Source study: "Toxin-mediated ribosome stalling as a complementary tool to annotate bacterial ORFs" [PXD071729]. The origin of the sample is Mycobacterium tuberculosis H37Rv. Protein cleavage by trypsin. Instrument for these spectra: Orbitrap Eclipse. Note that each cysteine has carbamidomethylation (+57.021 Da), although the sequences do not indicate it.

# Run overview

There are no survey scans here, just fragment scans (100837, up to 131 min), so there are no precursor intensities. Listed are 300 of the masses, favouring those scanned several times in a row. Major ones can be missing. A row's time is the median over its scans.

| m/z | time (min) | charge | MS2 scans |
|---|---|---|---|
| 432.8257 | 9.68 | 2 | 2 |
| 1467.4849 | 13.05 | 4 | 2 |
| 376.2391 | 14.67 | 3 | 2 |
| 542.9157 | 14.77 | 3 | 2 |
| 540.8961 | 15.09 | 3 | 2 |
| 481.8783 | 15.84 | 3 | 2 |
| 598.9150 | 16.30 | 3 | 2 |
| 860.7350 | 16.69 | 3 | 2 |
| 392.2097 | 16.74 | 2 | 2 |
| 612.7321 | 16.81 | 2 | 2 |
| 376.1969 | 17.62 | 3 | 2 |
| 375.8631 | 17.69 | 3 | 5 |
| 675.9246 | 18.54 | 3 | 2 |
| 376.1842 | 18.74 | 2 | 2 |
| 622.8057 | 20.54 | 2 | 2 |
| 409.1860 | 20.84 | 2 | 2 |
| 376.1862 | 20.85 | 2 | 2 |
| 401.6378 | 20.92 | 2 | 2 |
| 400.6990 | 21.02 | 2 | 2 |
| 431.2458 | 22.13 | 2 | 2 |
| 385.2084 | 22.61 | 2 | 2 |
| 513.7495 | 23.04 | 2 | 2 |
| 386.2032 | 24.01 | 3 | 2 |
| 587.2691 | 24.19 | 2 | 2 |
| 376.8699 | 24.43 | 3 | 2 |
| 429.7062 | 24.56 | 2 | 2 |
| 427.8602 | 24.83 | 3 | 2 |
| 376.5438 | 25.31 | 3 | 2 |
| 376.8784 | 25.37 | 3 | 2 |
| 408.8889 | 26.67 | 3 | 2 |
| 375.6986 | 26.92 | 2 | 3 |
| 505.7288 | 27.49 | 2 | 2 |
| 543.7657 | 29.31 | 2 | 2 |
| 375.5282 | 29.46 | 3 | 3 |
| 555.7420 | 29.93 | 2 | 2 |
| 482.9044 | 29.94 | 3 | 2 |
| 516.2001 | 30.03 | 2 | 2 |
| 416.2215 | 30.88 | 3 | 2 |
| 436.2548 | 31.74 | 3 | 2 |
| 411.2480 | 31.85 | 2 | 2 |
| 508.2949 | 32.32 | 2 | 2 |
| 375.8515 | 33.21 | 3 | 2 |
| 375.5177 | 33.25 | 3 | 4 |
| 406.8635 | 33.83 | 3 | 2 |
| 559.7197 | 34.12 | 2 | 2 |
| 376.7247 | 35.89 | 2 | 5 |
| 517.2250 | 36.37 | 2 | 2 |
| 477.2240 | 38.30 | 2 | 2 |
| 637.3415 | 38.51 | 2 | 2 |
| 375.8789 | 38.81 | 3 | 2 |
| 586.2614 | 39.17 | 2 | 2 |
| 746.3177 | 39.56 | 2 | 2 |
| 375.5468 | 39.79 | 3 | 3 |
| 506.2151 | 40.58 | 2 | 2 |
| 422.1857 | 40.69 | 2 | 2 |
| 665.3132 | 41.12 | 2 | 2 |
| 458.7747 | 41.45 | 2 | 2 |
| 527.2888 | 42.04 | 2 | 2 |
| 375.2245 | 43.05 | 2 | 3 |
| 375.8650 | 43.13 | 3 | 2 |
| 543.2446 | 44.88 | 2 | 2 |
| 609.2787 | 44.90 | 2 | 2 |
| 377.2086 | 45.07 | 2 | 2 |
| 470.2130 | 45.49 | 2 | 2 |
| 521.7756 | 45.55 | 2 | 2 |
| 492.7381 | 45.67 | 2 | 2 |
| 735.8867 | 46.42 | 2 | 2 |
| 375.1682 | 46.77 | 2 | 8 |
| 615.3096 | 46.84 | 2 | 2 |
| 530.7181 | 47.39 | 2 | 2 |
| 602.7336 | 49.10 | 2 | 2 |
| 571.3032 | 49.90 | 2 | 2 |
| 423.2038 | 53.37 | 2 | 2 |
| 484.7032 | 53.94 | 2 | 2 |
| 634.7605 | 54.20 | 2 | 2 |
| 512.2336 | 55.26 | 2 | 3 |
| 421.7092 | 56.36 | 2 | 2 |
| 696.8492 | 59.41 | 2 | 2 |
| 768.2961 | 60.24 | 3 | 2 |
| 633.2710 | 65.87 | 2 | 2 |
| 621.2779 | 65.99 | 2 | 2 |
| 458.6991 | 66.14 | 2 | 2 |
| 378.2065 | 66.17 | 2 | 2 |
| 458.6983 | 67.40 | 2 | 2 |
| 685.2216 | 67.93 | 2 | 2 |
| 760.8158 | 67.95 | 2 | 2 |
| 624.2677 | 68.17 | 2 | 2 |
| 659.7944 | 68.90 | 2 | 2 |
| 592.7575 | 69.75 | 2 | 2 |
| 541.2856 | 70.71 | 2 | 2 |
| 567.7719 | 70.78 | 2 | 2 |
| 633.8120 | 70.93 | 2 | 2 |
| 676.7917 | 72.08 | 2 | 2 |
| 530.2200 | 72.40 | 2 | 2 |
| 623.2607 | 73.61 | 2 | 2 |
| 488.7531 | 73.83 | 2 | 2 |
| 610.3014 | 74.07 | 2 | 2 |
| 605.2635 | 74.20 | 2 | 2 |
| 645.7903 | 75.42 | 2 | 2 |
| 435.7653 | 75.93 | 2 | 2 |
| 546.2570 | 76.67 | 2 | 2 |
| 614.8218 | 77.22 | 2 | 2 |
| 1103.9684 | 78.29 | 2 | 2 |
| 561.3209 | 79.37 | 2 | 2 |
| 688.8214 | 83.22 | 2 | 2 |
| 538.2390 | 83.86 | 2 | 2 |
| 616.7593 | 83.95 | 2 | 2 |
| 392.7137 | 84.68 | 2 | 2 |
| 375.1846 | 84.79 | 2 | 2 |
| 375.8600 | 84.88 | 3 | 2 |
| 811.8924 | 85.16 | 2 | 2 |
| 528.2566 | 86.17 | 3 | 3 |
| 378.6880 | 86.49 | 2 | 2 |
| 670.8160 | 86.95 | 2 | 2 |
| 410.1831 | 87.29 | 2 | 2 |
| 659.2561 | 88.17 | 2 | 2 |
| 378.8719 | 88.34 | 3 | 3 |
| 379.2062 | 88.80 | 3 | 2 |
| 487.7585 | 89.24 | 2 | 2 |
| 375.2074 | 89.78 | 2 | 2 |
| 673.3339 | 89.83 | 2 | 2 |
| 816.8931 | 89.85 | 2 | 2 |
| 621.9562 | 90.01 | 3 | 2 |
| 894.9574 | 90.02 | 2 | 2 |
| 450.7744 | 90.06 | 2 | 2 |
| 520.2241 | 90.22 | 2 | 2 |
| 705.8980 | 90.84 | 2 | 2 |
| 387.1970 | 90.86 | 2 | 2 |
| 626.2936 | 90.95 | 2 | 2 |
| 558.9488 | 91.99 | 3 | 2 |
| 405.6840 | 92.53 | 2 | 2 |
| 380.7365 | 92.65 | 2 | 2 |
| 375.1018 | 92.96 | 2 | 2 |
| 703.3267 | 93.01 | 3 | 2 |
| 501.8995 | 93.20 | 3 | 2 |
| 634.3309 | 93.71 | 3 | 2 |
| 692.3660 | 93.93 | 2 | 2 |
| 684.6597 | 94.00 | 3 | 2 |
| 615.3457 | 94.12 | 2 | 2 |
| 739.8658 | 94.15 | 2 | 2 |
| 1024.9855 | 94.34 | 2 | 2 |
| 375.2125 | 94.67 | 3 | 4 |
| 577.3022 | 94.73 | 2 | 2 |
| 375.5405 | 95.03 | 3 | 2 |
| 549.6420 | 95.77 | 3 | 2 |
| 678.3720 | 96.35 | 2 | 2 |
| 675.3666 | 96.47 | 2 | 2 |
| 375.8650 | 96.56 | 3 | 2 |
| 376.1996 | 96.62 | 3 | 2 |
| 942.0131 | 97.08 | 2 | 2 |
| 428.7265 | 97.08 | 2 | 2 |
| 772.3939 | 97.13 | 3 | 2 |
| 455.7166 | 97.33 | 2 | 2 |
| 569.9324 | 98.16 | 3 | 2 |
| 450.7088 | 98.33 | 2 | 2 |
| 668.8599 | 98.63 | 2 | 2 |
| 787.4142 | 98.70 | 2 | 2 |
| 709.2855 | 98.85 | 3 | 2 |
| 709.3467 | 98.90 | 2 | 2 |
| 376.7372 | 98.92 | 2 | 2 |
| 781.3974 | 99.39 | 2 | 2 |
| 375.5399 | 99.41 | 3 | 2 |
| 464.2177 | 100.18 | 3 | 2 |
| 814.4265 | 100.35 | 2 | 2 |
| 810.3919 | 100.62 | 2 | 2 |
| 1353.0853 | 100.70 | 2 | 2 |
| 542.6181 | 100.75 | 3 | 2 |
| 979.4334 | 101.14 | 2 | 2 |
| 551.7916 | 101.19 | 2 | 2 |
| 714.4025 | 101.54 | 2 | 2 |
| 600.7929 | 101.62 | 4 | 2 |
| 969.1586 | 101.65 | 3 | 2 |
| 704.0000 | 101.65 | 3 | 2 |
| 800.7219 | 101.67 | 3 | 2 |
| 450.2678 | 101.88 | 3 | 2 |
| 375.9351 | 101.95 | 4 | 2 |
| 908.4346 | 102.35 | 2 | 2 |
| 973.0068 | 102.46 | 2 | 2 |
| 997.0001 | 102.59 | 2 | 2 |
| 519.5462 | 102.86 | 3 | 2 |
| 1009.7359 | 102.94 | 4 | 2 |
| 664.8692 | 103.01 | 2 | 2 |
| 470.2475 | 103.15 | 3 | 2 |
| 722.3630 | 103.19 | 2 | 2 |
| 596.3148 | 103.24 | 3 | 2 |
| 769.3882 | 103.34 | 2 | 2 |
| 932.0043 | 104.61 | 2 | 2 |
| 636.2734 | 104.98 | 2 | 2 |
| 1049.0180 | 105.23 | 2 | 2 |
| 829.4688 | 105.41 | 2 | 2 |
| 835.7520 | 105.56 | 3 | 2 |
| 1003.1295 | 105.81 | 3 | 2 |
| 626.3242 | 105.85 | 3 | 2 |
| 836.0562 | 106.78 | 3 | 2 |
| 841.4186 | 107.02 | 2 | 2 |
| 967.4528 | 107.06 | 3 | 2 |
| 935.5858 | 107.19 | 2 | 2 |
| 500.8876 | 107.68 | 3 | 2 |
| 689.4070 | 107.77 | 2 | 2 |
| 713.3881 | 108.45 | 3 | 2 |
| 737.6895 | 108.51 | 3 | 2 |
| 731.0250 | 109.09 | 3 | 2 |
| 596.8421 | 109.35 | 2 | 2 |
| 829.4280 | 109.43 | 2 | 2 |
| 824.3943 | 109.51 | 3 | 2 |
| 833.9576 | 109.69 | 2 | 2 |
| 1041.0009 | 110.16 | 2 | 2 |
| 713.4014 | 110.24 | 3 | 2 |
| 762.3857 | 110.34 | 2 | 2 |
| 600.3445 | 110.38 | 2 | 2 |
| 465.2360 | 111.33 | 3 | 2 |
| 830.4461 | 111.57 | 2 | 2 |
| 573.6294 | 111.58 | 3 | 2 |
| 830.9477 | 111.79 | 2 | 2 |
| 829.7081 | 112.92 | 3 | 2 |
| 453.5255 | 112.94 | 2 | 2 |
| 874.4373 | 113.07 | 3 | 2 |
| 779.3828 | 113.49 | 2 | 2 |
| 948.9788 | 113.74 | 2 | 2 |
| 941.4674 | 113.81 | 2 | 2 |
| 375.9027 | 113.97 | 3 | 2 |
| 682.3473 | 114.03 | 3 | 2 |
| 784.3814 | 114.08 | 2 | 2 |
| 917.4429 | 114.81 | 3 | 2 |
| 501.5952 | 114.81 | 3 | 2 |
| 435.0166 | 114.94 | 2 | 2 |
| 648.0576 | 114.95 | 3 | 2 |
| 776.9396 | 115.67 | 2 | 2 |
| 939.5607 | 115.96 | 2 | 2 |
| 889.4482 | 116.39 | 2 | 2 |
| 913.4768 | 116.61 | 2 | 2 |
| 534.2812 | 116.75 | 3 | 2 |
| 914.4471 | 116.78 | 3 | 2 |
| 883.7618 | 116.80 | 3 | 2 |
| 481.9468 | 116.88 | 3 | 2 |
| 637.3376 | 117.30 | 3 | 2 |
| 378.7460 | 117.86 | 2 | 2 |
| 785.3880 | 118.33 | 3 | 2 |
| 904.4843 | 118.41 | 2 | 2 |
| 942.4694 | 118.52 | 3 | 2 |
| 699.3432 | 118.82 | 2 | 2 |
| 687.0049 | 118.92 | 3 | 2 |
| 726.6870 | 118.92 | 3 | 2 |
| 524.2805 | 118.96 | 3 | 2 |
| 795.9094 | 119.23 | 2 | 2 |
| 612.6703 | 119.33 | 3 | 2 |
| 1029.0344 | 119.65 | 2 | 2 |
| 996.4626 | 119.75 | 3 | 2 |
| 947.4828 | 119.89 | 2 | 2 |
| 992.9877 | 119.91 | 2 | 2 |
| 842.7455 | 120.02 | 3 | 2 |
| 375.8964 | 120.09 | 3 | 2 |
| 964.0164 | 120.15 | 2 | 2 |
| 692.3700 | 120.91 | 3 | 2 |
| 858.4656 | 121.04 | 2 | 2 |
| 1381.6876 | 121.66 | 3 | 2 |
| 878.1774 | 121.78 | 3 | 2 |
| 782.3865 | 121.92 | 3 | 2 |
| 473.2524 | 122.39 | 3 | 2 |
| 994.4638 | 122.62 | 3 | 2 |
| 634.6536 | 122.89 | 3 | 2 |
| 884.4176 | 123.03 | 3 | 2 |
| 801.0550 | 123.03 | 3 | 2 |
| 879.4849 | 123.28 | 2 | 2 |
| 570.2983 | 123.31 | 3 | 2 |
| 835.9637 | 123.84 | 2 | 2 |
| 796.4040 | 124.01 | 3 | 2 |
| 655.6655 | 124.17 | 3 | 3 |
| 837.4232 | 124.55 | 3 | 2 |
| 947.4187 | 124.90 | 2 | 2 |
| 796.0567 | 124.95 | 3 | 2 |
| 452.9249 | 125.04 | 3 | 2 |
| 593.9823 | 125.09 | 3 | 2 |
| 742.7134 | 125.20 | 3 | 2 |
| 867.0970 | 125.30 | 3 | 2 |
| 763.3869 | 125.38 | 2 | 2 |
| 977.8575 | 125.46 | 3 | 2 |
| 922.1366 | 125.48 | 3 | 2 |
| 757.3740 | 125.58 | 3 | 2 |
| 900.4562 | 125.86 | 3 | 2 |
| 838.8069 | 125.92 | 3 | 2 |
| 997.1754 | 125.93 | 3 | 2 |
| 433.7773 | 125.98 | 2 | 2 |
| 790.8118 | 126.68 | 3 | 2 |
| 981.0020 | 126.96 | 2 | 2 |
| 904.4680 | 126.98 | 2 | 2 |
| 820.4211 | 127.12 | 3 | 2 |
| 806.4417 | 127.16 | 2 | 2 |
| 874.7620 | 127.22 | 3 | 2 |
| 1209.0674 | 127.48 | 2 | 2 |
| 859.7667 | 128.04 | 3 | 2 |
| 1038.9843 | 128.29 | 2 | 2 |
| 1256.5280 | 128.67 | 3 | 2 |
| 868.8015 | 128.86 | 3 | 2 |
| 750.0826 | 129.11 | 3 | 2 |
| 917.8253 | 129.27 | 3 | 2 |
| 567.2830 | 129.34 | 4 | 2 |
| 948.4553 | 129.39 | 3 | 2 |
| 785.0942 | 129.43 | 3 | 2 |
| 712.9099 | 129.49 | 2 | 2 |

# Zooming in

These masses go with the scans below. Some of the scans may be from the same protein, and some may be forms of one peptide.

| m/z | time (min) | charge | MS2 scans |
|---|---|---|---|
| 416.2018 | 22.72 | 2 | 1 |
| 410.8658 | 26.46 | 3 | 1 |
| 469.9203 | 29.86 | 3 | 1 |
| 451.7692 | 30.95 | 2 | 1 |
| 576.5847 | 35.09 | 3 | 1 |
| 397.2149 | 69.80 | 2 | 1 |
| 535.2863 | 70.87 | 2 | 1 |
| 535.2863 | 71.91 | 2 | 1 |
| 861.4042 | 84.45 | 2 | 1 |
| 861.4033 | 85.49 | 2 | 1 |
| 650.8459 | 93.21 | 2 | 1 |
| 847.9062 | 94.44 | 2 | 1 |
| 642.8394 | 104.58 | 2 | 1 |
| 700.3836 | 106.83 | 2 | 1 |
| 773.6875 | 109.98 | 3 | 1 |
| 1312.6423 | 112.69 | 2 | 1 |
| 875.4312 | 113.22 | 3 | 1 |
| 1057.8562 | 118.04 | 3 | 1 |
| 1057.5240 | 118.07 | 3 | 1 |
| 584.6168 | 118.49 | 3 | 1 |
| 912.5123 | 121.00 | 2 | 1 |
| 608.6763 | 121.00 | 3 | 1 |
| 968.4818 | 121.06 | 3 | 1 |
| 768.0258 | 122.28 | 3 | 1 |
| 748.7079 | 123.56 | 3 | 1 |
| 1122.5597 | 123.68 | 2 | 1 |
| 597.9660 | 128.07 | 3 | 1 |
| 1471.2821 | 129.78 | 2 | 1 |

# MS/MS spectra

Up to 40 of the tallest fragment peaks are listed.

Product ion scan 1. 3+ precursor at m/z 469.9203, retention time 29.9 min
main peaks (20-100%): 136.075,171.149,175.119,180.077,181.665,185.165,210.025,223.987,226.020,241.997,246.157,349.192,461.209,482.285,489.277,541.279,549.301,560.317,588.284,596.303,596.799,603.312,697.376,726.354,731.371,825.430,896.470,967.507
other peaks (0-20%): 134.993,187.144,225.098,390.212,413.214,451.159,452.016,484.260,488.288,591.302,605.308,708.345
Fragment ions:
175.119,y1 +R
390.212,y3 +NT
489.277,y4 +V
560.317,y5 +A
697.376,y6 +H
349.192,y6 2+
825.430,y7 +Q
413.214,y7 2+
896.470,y8 +A
967.507,y9 +A
484.260,y9 2+
541.279,y10 2+ +N
605.308,y11 2+ +Q
596.303,y11-H2O 2+
596.799,y11-NH3 2+
171.149,a2
Call: VVQNAAQHAVNTR
Certainty: 99%
From: Possible penicillin-binding lipoprotein (Rv2864c, O33346)

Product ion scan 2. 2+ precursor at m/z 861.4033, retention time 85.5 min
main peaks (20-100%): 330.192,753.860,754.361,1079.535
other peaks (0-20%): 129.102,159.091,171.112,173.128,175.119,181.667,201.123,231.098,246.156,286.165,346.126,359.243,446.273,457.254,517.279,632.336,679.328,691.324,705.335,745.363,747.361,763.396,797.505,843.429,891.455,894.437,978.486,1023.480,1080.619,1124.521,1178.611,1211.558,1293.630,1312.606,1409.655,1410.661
Fragment ions:
175.119,y1 +R
246.156,y2 +A
359.243,y3 +L
446.273,y4 +S
632.336,y6 +AD
747.361,y7 +D
894.437,y8 +F
1023.480,y9 +E
1124.521,y10 +T
1211.558,y11 +S
1312.606,y12 +T
1409.655,y13 +P
705.335,y13 2+
753.860,y14 2+ +P
754.361,y14 2+ iso1
1410.661,y13 iso1
Call: AGSPPTSTEFDADSLAR
Certainty: 99%
From: Probable long-chain-fatty-acid--AMP ligase FadD30 (fadD30, P9WQ57)

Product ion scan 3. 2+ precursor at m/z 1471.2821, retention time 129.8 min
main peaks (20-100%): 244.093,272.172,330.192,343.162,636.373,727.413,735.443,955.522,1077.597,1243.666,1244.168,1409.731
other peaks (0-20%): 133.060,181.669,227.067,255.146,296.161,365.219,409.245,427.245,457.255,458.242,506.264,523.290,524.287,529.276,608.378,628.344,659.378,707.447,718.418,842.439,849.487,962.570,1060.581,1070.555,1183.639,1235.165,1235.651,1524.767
Fragment ions:
272.172,y2 +PR
458.242,y4 +GE
529.276,y5 +A
628.344,y6 +V
727.413,y7 +V
842.439,y8 +D
955.522,y9 +L
1070.555,y10 +D
1183.639,y11 +I
1409.731,y13 +PE
1524.767,y14 +D
1243.666,y23 2+
244.093,b2 +DQ
343.162,b3 +V
255.146,y2-NH3
1235.165,y23-NH3 2+
227.067,b2-NH3
296.161,internal PPT
409.245,internal IPPT
523.290,internal PPTLN
636.373,internal PPTLNL
1244.168,y23 2+ iso1
Call: DQVIPPTLNLVNLDPEIDLDVVAGEPR
Certainty: 95%
From: 3-oxoacyl-[acyl-carrier-protein] synthase 2 (kasB, P9WQD7)

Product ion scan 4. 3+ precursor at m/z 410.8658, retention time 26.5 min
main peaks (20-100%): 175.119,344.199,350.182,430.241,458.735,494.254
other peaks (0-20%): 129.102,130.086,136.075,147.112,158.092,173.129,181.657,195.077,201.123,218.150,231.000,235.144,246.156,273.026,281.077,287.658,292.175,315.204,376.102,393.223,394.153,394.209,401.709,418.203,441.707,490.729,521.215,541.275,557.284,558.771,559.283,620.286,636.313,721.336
Fragment ions:
175.119,y1 +R
418.203,y3 +NE
287.658,y4 2+ +R
344.199,y5 2+ +L
401.709,y6 2+ +D
458.735,y7 2+ +N
494.254,y8 2+ +A
558.771,y9 2+ +E
158.092,y1-NH3
557.284,y4-NH3
Call: NEANDLRNER
Certainty: 99%
From: Uncharacterized protein Rv2082 (Rv2082, Q10690)

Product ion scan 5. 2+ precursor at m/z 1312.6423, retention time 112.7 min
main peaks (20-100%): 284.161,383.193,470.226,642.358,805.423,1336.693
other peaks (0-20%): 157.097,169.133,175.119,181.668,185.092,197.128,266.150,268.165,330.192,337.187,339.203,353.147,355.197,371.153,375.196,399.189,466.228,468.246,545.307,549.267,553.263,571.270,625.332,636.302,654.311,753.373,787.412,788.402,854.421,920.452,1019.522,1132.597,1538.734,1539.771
Fragment ions:
175.119,y1 +R
375.196,y3 +AE
545.307,y5 +GL
642.358,y6 +P
805.423,y7 +Y
920.452,y8 +D
1019.522,y9 +V
1132.597,y10 +I
1336.693,y12 +GF
1538.734,y14 +SD
185.092,b2 +SP
284.161,b3 +V
355.197,b4 +A
470.226,b5 +D
571.270,b6 +T
625.332,y6-NH3
787.412,y7-H2O
788.402,y7-NH3
266.150,b3-H2O
337.187,b4-H2O
553.263,b6-H2O
654.311,b7-H2O
753.373,b8-H2O
854.421,b9-H2O
157.097,a2
169.133,internal PV-CO
197.128,internal PV
268.165,internal PVA
339.203,internal PGLA
383.193,internal PVAD
468.246,internal PGLAE
Call: SPVADTTVTVDSDGFIVDYPGLAER
Certainty: 99%
From: Conserved protein (Rv3755c, O86358)

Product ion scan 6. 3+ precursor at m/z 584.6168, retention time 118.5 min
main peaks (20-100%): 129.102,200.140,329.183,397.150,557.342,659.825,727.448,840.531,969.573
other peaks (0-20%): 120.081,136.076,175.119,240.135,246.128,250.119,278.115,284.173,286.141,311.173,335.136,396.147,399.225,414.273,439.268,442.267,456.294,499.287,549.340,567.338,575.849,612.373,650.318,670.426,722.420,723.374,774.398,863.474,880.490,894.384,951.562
Fragment ions:
284.173,y2 +HK
863.474,y7
659.825,y11 2+
278.115,b2 +NY
335.136,b3 +G
129.102,y1-H2O
250.119,a2
136.076,imm. Y
Call: NYGVPDNETDLLHHK
Certainty: 90%
From: Uncharacterized protein Rv2082 (Rv2082, Q10690)
Looks chimeric with: AKELGLTPLAR, 2+, precursor 584.86. Ions: y1 175.119, b2 200.140, b3 329.183, b4 442.267, y4 456.294, b5 499.287, y5 557.342, b6 612.373, y6 670.426, y7 727.448, y8 840.531, y9 969.573

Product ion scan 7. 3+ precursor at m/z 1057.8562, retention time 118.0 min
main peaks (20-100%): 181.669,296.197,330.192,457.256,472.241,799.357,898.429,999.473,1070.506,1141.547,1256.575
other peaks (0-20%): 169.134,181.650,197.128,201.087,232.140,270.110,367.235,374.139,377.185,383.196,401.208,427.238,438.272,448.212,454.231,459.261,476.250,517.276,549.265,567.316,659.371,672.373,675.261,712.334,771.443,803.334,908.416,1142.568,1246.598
Fragment ions:
232.140,y2 +GR
448.212,y4 +SE
549.265,y5 +T
712.334,y6 +Y
799.357,y7 +S
898.429,y8 +V
999.473,y9 +T
1070.506,y10 +A
1141.547,y11 +A
1256.575,y12 +D
908.416,y17 2+
201.087,b2 +AE
401.208,b4 +SI
472.241,b5 +A
270.110,b3-H2O
383.196,b4-H2O
454.231,b5-H2O
567.316,b6-H2O
169.134,internal PV-CO
197.128,internal PV
296.197,internal PVV
374.139,internal PEM[Oxidation]
377.185,internal YVN
459.261,internal PVVY
476.250,internal VYVN
672.373,internal PVVYVN
675.261,internal PEM[Oxidation]SVD
Call: AESIALPVVYVNVPEM[Oxidation]SVDAATVSYTSEGR as its M+1 isotope
Certainty: 75%
Lower-ranked matches: AESIALPVVYVN[Deamidated]VPEM[Oxidation]SVDAATVSYTSEGR [15%]
The 1 Da shift has two readings: isotope or deamidation.
From: Conserved protein (Rv3755c, O86358)

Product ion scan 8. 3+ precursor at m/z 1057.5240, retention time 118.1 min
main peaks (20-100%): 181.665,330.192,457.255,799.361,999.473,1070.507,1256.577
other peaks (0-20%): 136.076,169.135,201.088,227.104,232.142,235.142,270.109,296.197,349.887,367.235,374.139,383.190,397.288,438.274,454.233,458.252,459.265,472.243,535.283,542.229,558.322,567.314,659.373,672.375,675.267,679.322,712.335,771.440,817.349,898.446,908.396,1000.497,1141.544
Fragment ions:
232.142,y2 +GR
712.335,y6
799.361,y7 +S
999.473,y9 +TV
1070.507,y10 +A
1141.544,y11 +A
1256.577,y12 +D
908.396,y17 2+
201.088,b2 +AE
472.243,b5 +SIA
270.109,b3-H2O
383.190,b4-H2O
454.233,b5-H2O
567.314,b6-H2O
227.104,internal PE
296.197,internal PVV
374.139,internal PEM[Oxidation]
672.375,internal PVVYVN
675.267,internal PEM[Oxidation]SVD
136.076,imm. Y
Call: AESIALPVVYVNVPEM[Oxidation]SVDAATVSYTSEGR
Certainty: 90%
From: Conserved protein (Rv3755c, O86358)

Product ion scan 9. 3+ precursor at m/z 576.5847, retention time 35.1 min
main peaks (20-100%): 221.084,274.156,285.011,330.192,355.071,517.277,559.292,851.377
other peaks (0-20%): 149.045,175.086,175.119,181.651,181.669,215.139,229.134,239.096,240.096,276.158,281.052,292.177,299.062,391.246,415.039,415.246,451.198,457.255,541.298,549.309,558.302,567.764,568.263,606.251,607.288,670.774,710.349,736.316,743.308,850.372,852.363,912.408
Fragment ions: none
Call: not identified

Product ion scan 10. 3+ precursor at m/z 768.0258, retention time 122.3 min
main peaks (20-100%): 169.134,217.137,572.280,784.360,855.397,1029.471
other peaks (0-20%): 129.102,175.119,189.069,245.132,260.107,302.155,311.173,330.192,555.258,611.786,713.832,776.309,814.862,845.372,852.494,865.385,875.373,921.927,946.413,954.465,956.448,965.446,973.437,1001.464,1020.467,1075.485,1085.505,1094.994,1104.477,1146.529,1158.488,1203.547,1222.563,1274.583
Fragment ions:
175.119,y1 +R
572.280,y5
784.360,y7 +PD
855.397,y8 +A
954.465,y9 +V
1085.505,y10 +M
1222.563,y11 +H
611.786,y11 2+
713.832,y13 2+ +GF
814.862,y15 2+ +SD
865.385,y16 2+ +T
921.927,y17 2+ +I
965.446,y18 2+ +S
1029.471,y20 2+ +GA
1094.994,y21 2+ +M
245.132,b2 +IM
302.155,b3 +G
555.258,y5-NH3
1020.467,y20-H2O 2+
217.137,a2
189.069,internal MG
260.107,internal MGA
Call: IMGASITSDGFHMVAPDPNGER
Certainty: 99%
From: 3-oxoacyl-[acyl-carrier-protein] synthase 2 (kasB, P9WQD7)

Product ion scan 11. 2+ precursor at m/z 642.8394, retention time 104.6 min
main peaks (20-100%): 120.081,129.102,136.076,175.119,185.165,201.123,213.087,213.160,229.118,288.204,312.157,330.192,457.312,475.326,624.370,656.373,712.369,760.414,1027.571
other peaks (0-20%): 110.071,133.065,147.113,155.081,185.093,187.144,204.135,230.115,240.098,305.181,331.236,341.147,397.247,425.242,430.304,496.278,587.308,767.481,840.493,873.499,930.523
Fragment ions:
175.119,y1 +R
288.204,y2 +L
760.414,y7
873.499,y8 +L
930.523,y9 +G
1027.571,y10 +P
240.098,b2-H2O
230.115,a2
Call: QEPGLSWAAGLR
Certainty: 99%
From: Uncharacterized protein Rv2082 (Rv2082, Q10690)

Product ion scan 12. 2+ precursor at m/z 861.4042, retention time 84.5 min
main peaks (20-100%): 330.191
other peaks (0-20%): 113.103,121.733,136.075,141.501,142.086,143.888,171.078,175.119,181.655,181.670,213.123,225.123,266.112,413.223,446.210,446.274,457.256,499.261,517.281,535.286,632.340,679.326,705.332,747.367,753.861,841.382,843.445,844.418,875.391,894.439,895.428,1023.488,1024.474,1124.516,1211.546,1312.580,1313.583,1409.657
Same precursor as scan 2. Shared peaks include that scan's y7, y8, y9, y10, y11, y13, y13 2+ and y14 2+.
Fragment ions:
175.119,y1 +R
446.274,y4 +SLA
632.340,y6 +AD
747.367,y7 +D
894.439,y8 +F
1023.488,y9 +E
1124.516,y10 +T
1211.546,y11 +S
1409.657,y13 +PT
705.332,y13 2+
753.861,y14 2+ +P
Call: AGSPPTSTEFDADSLAR
Certainty: 99%
From: Probable long-chain-fatty-acid--AMP ligase FadD30 (fadD30, P9WQ57)

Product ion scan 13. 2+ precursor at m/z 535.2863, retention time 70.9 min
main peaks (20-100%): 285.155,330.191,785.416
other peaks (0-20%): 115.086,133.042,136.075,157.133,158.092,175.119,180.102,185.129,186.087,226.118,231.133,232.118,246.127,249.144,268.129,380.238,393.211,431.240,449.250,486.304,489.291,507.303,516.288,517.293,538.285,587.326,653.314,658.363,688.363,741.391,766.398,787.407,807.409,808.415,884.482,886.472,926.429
Fragment ions:
175.119,y1 +R
486.304,y4 +LTP
688.363,y6 +SD
785.416,y7 +P
393.211,y7 2+
884.482,y8 +V
186.087,b2 +NA
285.155,b3 +V
268.129,b3-NH3
158.092,a2
Call: NAVPSDLTPR
Certainty: 99%
From: Conserved protein (Rv3755c, O86358)
Looks chimeric with: ALVEAAGGQVR, 2+, precursor 535.80. Ions: b2 185.129, y5 516.288, y6 587.326, y7 658.363, y8 787.407, y9 886.472

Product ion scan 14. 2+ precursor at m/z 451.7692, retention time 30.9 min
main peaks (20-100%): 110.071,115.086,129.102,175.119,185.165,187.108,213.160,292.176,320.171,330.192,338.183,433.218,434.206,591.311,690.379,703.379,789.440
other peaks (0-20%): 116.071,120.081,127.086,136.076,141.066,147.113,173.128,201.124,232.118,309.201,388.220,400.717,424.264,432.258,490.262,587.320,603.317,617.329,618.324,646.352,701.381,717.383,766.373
Fragment ions:
147.113,y1 +K
490.262,y5
591.311,y6 +T
690.379,y7 +V
789.440,y8 +V
213.160,b2 +LV
129.102,y1-H2O
201.124,y2-NH3
185.165,a2
Call: LVVTNGTAK
Certainty: 99%
From: Possible penicillin-binding lipoprotein (Rv2864c, O33346)

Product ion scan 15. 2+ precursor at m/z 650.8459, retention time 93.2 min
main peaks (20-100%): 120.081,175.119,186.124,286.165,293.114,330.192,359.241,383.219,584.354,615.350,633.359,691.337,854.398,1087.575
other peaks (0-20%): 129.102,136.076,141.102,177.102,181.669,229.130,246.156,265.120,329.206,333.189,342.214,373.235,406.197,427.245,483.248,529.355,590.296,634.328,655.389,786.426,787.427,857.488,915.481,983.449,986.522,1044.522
Fragment ions:
175.119,y1 +R
529.355,y4 +QII
857.488,y7 +NVD
986.522,y8 +E
1087.575,y9 +T
186.124,a2
Call: NVTENVDQIIR
Certainty: 90%
From: Probable long-chain-fatty-acid--AMP ligase FadD30 (fadD30, P9WQ57)
Looks chimeric with: AAIEEMAPQLAR, 2+, precursor 650.34. Ions: y2 246.156, y3 359.241, y5 584.354, y6 655.389, y7 786.426

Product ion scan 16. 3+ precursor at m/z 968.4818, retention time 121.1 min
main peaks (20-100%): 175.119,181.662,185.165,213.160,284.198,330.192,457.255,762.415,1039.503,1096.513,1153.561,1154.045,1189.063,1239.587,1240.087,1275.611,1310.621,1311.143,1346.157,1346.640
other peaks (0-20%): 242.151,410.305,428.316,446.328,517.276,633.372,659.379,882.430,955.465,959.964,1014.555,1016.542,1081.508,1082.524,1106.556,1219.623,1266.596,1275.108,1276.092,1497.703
Fragment ions:
175.119,y1 +R
633.372,y6
762.415,y7 +E
1106.556,y10 +QTD
1219.623,y11 +L
1497.703,y13 +YD
955.465,y17 2+
1039.503,y19 2+ +PA
1096.513,y20 2+ +N
1153.561,y21 2+ +N
1189.063,y22 2+ +A
1239.587,y23 2+ +T
1275.108,y24 2+ +A
1310.621,y25 2+ +A
1346.157,y26 2+ +A
213.160,b2 +IV
284.198,b3 +A
1266.596,y24-NH3 2+
185.165,a2
242.151,internal LQ
1240.087,y23 2+ iso1
1275.611,y24 2+ iso1
Call: IVAAATANNPAFGAHYDLQTDETGATKR
Certainty: 99%
From: Conserved protein (Rv3755c, O86358)

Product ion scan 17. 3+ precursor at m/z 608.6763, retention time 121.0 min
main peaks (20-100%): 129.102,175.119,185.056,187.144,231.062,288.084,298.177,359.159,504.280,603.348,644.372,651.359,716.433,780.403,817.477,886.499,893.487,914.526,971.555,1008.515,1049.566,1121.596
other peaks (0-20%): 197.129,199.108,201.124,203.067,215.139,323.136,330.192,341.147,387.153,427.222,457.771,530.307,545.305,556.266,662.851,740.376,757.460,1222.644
Fragment ions:
175.119,y1 +R
504.280,y4 +ETV
603.348,y5 +V
716.433,y6 +L
817.477,y7 +T
914.526,y8 +P
457.771,y8 2+
971.555,y9 +G
427.222,internal PTID
556.266,internal PTIDE
Call: IAPTIDELGPTLVETVR
Certainty: 99%
From: Uncharacterized protein Rv2082 (Rv2082, Q10690)
Looks chimeric with: DDGVLTTIDIEPEHLR, 3+, precursor 608.31. Ions: b2 231.062, b3 288.084, b4 387.153, y5 651.359, y6 780.403, y7 893.487, y8 1008.515, y9 1121.596, y10 1222.644

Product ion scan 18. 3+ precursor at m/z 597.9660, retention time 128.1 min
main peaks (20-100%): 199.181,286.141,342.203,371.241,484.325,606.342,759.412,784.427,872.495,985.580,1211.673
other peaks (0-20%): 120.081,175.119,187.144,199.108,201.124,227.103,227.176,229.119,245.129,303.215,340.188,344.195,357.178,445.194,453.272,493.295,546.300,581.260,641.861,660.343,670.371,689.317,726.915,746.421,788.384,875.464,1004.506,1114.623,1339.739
Fragment ions:
175.119,y1 +R
371.241,y3 +PV
484.325,y4 +L
746.421,y6 +FD
875.464,y7 +E
1004.506,y8 +E
445.194,b4
689.317,b6 +PF
788.384,b7 +V
187.144,a2
120.081,imm. F
Call: TLDDPFVEEFDLPVR
Certainty: 99%
From: 3-oxoacyl-[acyl-carrier-protein] synthase 2 (kasB, P9WQD7)
Looks chimeric with: LIDLGAPEIIVNNEKR, 3+, precursor 598.68. Ions: b2 227.176, y2 303.215, b3 342.203, y4 546.300, y5 660.343, y6 759.412, y7 872.495, y8 985.580, y9 1114.623, y10 1211.673, y12 1339.739

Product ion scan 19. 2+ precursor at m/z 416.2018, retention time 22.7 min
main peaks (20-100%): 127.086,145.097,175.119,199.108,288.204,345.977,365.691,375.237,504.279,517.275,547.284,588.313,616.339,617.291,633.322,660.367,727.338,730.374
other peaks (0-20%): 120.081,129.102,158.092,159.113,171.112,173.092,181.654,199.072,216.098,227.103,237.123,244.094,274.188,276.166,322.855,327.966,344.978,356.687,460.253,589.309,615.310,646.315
Fragment ions:
175.119,y1 +R
288.204,y2 +L
517.275,y4 +ND
588.313,y5 +A
244.094,b2 +NE
158.092,y1-NH3
216.098,a2
Call: NEANDLR
Certainty: 95%
From: Uncharacterized protein Rv2082 (Rv2082, Q10690)

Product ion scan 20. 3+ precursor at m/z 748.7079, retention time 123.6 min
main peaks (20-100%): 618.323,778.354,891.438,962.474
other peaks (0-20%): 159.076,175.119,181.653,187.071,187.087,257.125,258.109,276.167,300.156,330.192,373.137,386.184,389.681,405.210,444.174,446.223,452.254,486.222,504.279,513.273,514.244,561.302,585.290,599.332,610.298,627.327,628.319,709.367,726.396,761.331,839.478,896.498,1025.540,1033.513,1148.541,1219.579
Fragment ions:
175.119,y1 +R
276.167,y2 +T
405.210,y3 +E
504.279,y4 +V
561.302,y5 +G
618.323,y6 +G
778.354,y7 +C
389.681,y7 2+
891.438,y8 +I
446.223,y8 2+
962.474,y9 +A
1033.513,y10 +A
1148.541,y11 +D
1219.579,y12 +A
610.298,y12 2+
386.184,b3 +AWQ
514.244,b4 +Q
627.327,b5 +I
726.396,b6 +V
839.478,b7 +L
896.498,b8 +G
1025.540,b9 +E
761.331,y7-NH3
709.367,b6-NH3
599.332,a5
159.076,internal GE-CO
187.071,internal GE
257.125,internal QQ
258.109,internal GEA
300.156,internal LGE
373.137,internal GEAD
Call: AWQQIVLGEADAAICGGVETR
Certainty: 99%
From: 3-oxoacyl-[acyl-carrier-protein] synthase 2 (kasB, P9WQD7)

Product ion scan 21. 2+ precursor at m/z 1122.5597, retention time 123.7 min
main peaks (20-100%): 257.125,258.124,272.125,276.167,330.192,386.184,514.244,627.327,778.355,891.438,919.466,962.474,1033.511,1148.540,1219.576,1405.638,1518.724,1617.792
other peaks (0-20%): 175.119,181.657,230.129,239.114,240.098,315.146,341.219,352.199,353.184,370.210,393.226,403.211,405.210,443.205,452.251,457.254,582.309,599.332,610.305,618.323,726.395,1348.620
Same neutral mass as scan 20, at another charge and at about the same time. Recurring here: scan 20's y3, y6, y7, y8, y9, y10, y11 and y12.
Fragment ions:
175.119,y1 +R
276.167,y2 +T
405.210,y3 +E
618.323,y6 +GGV
778.355,y7 +C
891.438,y8 +I
962.474,y9 +A
1033.511,y10 +A
1148.540,y11 +D
1219.576,y12 +A
1348.620,y13 +E
1405.638,y14 +G
1518.724,y15 +L
1617.792,y16 +V
258.124,b2 +AW
386.184,b3 +Q
514.244,b4 +Q
627.327,b5 +I
726.395,b6 +V
610.305,b5-NH3
230.129,a2
599.332,a5
257.125,internal QQ
315.146,internal WQ
341.219,internal QIV
370.210,internal QQI
443.205,internal WQQ
Call: AWQQIVLGEADAAICGGVETR
Certainty: 99%
From: 3-oxoacyl-[acyl-carrier-protein] synthase 2 (kasB, P9WQD7)

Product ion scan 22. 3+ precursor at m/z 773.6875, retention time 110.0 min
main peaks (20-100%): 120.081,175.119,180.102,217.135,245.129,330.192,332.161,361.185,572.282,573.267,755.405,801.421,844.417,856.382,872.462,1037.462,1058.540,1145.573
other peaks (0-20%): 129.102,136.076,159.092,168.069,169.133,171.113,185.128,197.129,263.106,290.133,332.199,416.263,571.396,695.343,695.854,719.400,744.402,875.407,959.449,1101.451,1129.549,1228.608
Fragment ions: none
Call: unknown

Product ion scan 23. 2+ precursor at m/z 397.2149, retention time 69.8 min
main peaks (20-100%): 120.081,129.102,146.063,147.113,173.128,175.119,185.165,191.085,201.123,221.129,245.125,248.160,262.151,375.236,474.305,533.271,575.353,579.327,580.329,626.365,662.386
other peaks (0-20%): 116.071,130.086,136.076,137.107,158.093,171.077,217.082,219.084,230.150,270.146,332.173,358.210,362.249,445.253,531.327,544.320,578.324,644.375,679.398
Fragment ions:
175.119,y1 +R
262.151,y2 +S
375.236,y3 +L
474.305,y4 +V
575.353,y5 +T
662.386,y6 +S
219.084,b2 +MS
158.093,y1-NH3
245.125,y2-NH3
358.210,y3-NH3
644.375,y6-H2O
191.085,a2
173.128,internal TV-CO
201.123,internal TV
Call: MSTVLSR
Certainty: 99%
From: 3-oxoacyl-[acyl-carrier-protein] synthase 2 (kasB, P9WQD7)

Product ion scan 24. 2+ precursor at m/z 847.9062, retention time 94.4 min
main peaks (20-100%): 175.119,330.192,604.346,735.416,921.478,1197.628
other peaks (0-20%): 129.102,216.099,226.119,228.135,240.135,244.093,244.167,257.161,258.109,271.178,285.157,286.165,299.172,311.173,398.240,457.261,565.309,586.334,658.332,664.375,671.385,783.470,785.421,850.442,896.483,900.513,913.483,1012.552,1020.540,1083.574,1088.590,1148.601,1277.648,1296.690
Fragment ions:
175.119,y1 +R
565.309,y4 +NYL
664.375,y5 +V
735.416,y6 +A
850.442,y7 +D
921.478,y8 +A
1020.540,y9 +V
1148.601,y10 +Q
1277.648,y11 +E
271.178,y2-NH3
258.109,internal ADA
285.157,internal AVN
Call: SDQSEQVADAVNYLR
Certainty: 99%
From: Uncharacterized protein Rv2082 (Rv2082, Q10690)
Looks chimeric with: GLGAVVGQVQNPTIQGR, 2+, precursor 847.47. Ions: b3 228.135, b4 299.172, b5 398.240, y6 671.385, y7 785.421, y8 913.483, y9 1012.552, y11 1197.628

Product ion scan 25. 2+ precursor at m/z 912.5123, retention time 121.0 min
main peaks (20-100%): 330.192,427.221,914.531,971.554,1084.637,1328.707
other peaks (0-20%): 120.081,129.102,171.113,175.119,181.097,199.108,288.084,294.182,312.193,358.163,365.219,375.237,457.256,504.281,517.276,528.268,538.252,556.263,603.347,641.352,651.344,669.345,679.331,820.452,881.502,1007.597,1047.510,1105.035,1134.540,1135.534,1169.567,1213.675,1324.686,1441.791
Same neutral mass as scan 17, in a different charge state and at about the same time. Recurring here: that scan's y1, y4, y5, y8 and y9.
Fragment ions:
175.119,y1 +R
375.237,y3 +TV
504.281,y4 +E
603.347,y5 +V
914.531,y8 +PTL
971.554,y9 +G
1084.637,y10 +L
1213.675,y11 +E
1328.707,y12 +D
1441.791,y13 +I
820.452,y15 2+ +PT
365.219,b4-H2O
171.113,internal LG
181.097,internal PT-H2O
199.108,internal PT
294.182,internal PTI-H2O
312.193,internal PTI
358.163,internal IDE
427.221,internal PTID
556.263,internal PTIDE
641.352,internal PTLVET
669.345,internal PTIDEL
Call: IAPTIDELGPTLVETVR
Certainty: 99%
From: Uncharacterized protein Rv2082 (Rv2082, Q10690)

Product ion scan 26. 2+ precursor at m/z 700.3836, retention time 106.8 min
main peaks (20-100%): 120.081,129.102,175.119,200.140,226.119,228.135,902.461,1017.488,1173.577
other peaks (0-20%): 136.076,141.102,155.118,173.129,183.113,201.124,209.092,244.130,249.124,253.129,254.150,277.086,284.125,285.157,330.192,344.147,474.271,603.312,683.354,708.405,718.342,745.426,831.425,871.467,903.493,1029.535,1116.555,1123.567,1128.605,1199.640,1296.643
Fragment ions:
175.119,y1 +R
708.405,y6
871.467,y7 +Y
1029.535,y9 +SA
1128.605,y10 +V
1199.640,y11 +A
201.124,b2 +VT
183.113,b2-H2O
254.150,b3-H2O
173.129,a2
136.076,imm. Y
Call: VTAVSAYLISYGR
Certainty: 99%
From: Probable long-chain-fatty-acid--AMP ligase FadD30 (fadD30, P9WQ57)
Looks chimeric with: NIGVDALDELADR, 2+, precursor 700.85. Ions: b2 228.135, b3 285.157, y4 474.271, y5 603.312, y6 718.342, y7 831.425, y8 902.461, y9 1017.488, y10 1116.555, y11 1173.577

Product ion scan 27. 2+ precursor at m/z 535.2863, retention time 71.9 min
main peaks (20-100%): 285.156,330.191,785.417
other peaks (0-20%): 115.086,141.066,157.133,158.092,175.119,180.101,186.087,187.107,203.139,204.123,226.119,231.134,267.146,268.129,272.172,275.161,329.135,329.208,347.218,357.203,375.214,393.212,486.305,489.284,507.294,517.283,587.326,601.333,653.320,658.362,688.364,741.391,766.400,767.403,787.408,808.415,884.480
The same precursor as scan 13. Recurring here: that scan's b2, b3, y1, y4, y6, y7, y7 2+ and y8.
Fragment ions:
175.119,y1 +R
272.172,y2 +P
486.305,y4 +LT
601.333,y5 +D
688.364,y6 +S
785.417,y7 +P
393.212,y7 2+
884.480,y8 +V
186.087,b2 +NA
285.156,b3 +V
767.403,y7-H2O
267.146,b3-H2O
268.129,b3-NH3
158.092,a2
Call: NAVPSDLTPR
Certainty: 99%
From: Conserved protein (Rv3755c, O86358)

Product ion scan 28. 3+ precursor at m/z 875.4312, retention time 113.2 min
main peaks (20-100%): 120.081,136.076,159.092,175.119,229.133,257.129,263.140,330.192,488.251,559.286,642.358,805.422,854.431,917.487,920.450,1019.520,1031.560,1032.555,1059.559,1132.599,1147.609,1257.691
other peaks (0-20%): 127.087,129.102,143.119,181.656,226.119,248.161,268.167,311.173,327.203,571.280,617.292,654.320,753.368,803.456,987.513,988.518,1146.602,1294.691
The same neutral mass as scan 5, in a different charge state. Recurring here: scan 5's b6, y1, y6, y7, y8, y9 and y10.
Fragment ions:
175.119,y1 +R
642.358,y6
805.422,y7 +Y
920.450,y8 +D
1019.520,y9 +V
1132.599,y10 +I
571.280,b6
854.431,b9-H2O
268.167,internal PVA
120.081,imm. F
136.076,imm. Y
Call: SPVADTTVTVDSDGFIVDYPGLAER
Certainty: 90%
From: Conserved protein (Rv3755c, O86358)

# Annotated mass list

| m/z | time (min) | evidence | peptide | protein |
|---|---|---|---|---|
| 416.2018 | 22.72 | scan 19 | NEANDLR | Rv2082 |
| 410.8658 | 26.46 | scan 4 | NEANDLRNER | Rv2082 |
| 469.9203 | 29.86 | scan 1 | VVQNAAQHAVNTR | Possible penicillin-binding lipoprotein (O33346) |
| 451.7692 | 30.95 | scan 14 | LVVTNGTAK | Possible penicillin-binding lipoprotein (O33346) |
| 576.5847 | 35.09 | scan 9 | unlabelled | - |
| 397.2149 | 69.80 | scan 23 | MSTVLSR | kasB |
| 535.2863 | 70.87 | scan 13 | NAVPSDLTPR | Conserved protein (O86358) |
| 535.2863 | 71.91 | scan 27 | NAVPSDLTPR | Conserved protein (O86358) |
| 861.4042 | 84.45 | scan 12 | AGSPPTSTEFDADSLAR | fadD30 |
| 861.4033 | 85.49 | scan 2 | AGSPPTSTEFDADSLAR | fadD30 |
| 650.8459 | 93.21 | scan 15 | NVTENVDQIIR | fadD30 |
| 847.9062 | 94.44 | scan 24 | SDQSEQVADAVNYLR | Rv2082 |
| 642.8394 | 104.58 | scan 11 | QEPGLSWAAGLR | Rv2082 |
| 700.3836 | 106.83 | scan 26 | VTAVSAYLISYGR | fadD30 |
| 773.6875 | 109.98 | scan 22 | unlabelled | - |
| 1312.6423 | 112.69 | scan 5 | SPVADTTVTVDSDGFIVDYPGLAER | Conserved protein (O86358) |
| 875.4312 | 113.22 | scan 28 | SPVADTTVTVDSDGFIVDYPGLAER | Conserved protein (O86358) |
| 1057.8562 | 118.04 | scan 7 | AESIALPVVYVNVPEM[Oxidation]SVDAATVSYTSEGR as its M+1 isotope (uncertain) | Conserved protein (O86358) |
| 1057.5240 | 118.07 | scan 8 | AESIALPVVYVNVPEM[Oxidation]SVDAATVSYTSEGR | Conserved protein (O86358) |
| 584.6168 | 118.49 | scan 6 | NYGVPDNETDLLHHK | Rv2082 |
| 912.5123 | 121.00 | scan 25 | IAPTIDELGPTLVETVR | Rv2082 |
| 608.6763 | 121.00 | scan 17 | IAPTIDELGPTLVETVR | Rv2082 |
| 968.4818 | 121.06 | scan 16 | IVAAATANNPAFGAHYDLQTDETGATKR | Conserved protein (O86358) |
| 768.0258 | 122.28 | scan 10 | IMGASITSDGFHMVAPDPNGER | kasB |
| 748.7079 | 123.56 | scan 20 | AWQQIVLGEADAAICGGVETR | kasB |
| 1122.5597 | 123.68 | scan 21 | AWQQIVLGEADAAICGGVETR | kasB |
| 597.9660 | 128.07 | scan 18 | TLDDPFVEEFDLPVR | kasB |
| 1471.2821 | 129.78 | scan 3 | DQVIPPTLNLVNLDPEIDLDVVAGEPR | kasB |

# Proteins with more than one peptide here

- Scans 1 and 14: 2 peptides of Possible penicillin-binding lipoprotein (Rv2864c, O33346). These scans cover residues 309-321 and 531-539 of its 603 residues.
- Scans 2, 12, 15 and 26: 3 peptides of Probable long-chain-fatty-acid--AMP ligase FadD30 (fadD30, P9WQ57). These scans cover residues 45-57, 187-197 and 343-359 of its 585 residues.
- Scans 3, 10, 18, 20, 21 and 23: 5 peptides of 3-oxoacyl-[acyl-carrier-protein] synthase 2 (kasB, P9WQD7). These scans cover residues 44-58, 85-91, 180-200, 265-286 and 365-391 of its 417 residues.
- Scans 4, 6, 11, 17, 19, 24 and 25: 6 peptides of Uncharacterized protein Rv2082 (Rv2082, Q10690). These scans cover residues 42-51, 87-101, 526-537, 615-631 and 650-664 of its 721 residues.
- Scans 5, 7, 8, 13, 16, 27 and 28: 4 peptides of Conserved protein (Rv3755c, O86358). These scans cover residues 2-11, 45-72, 137-166 and 174-198 of its 199 residues.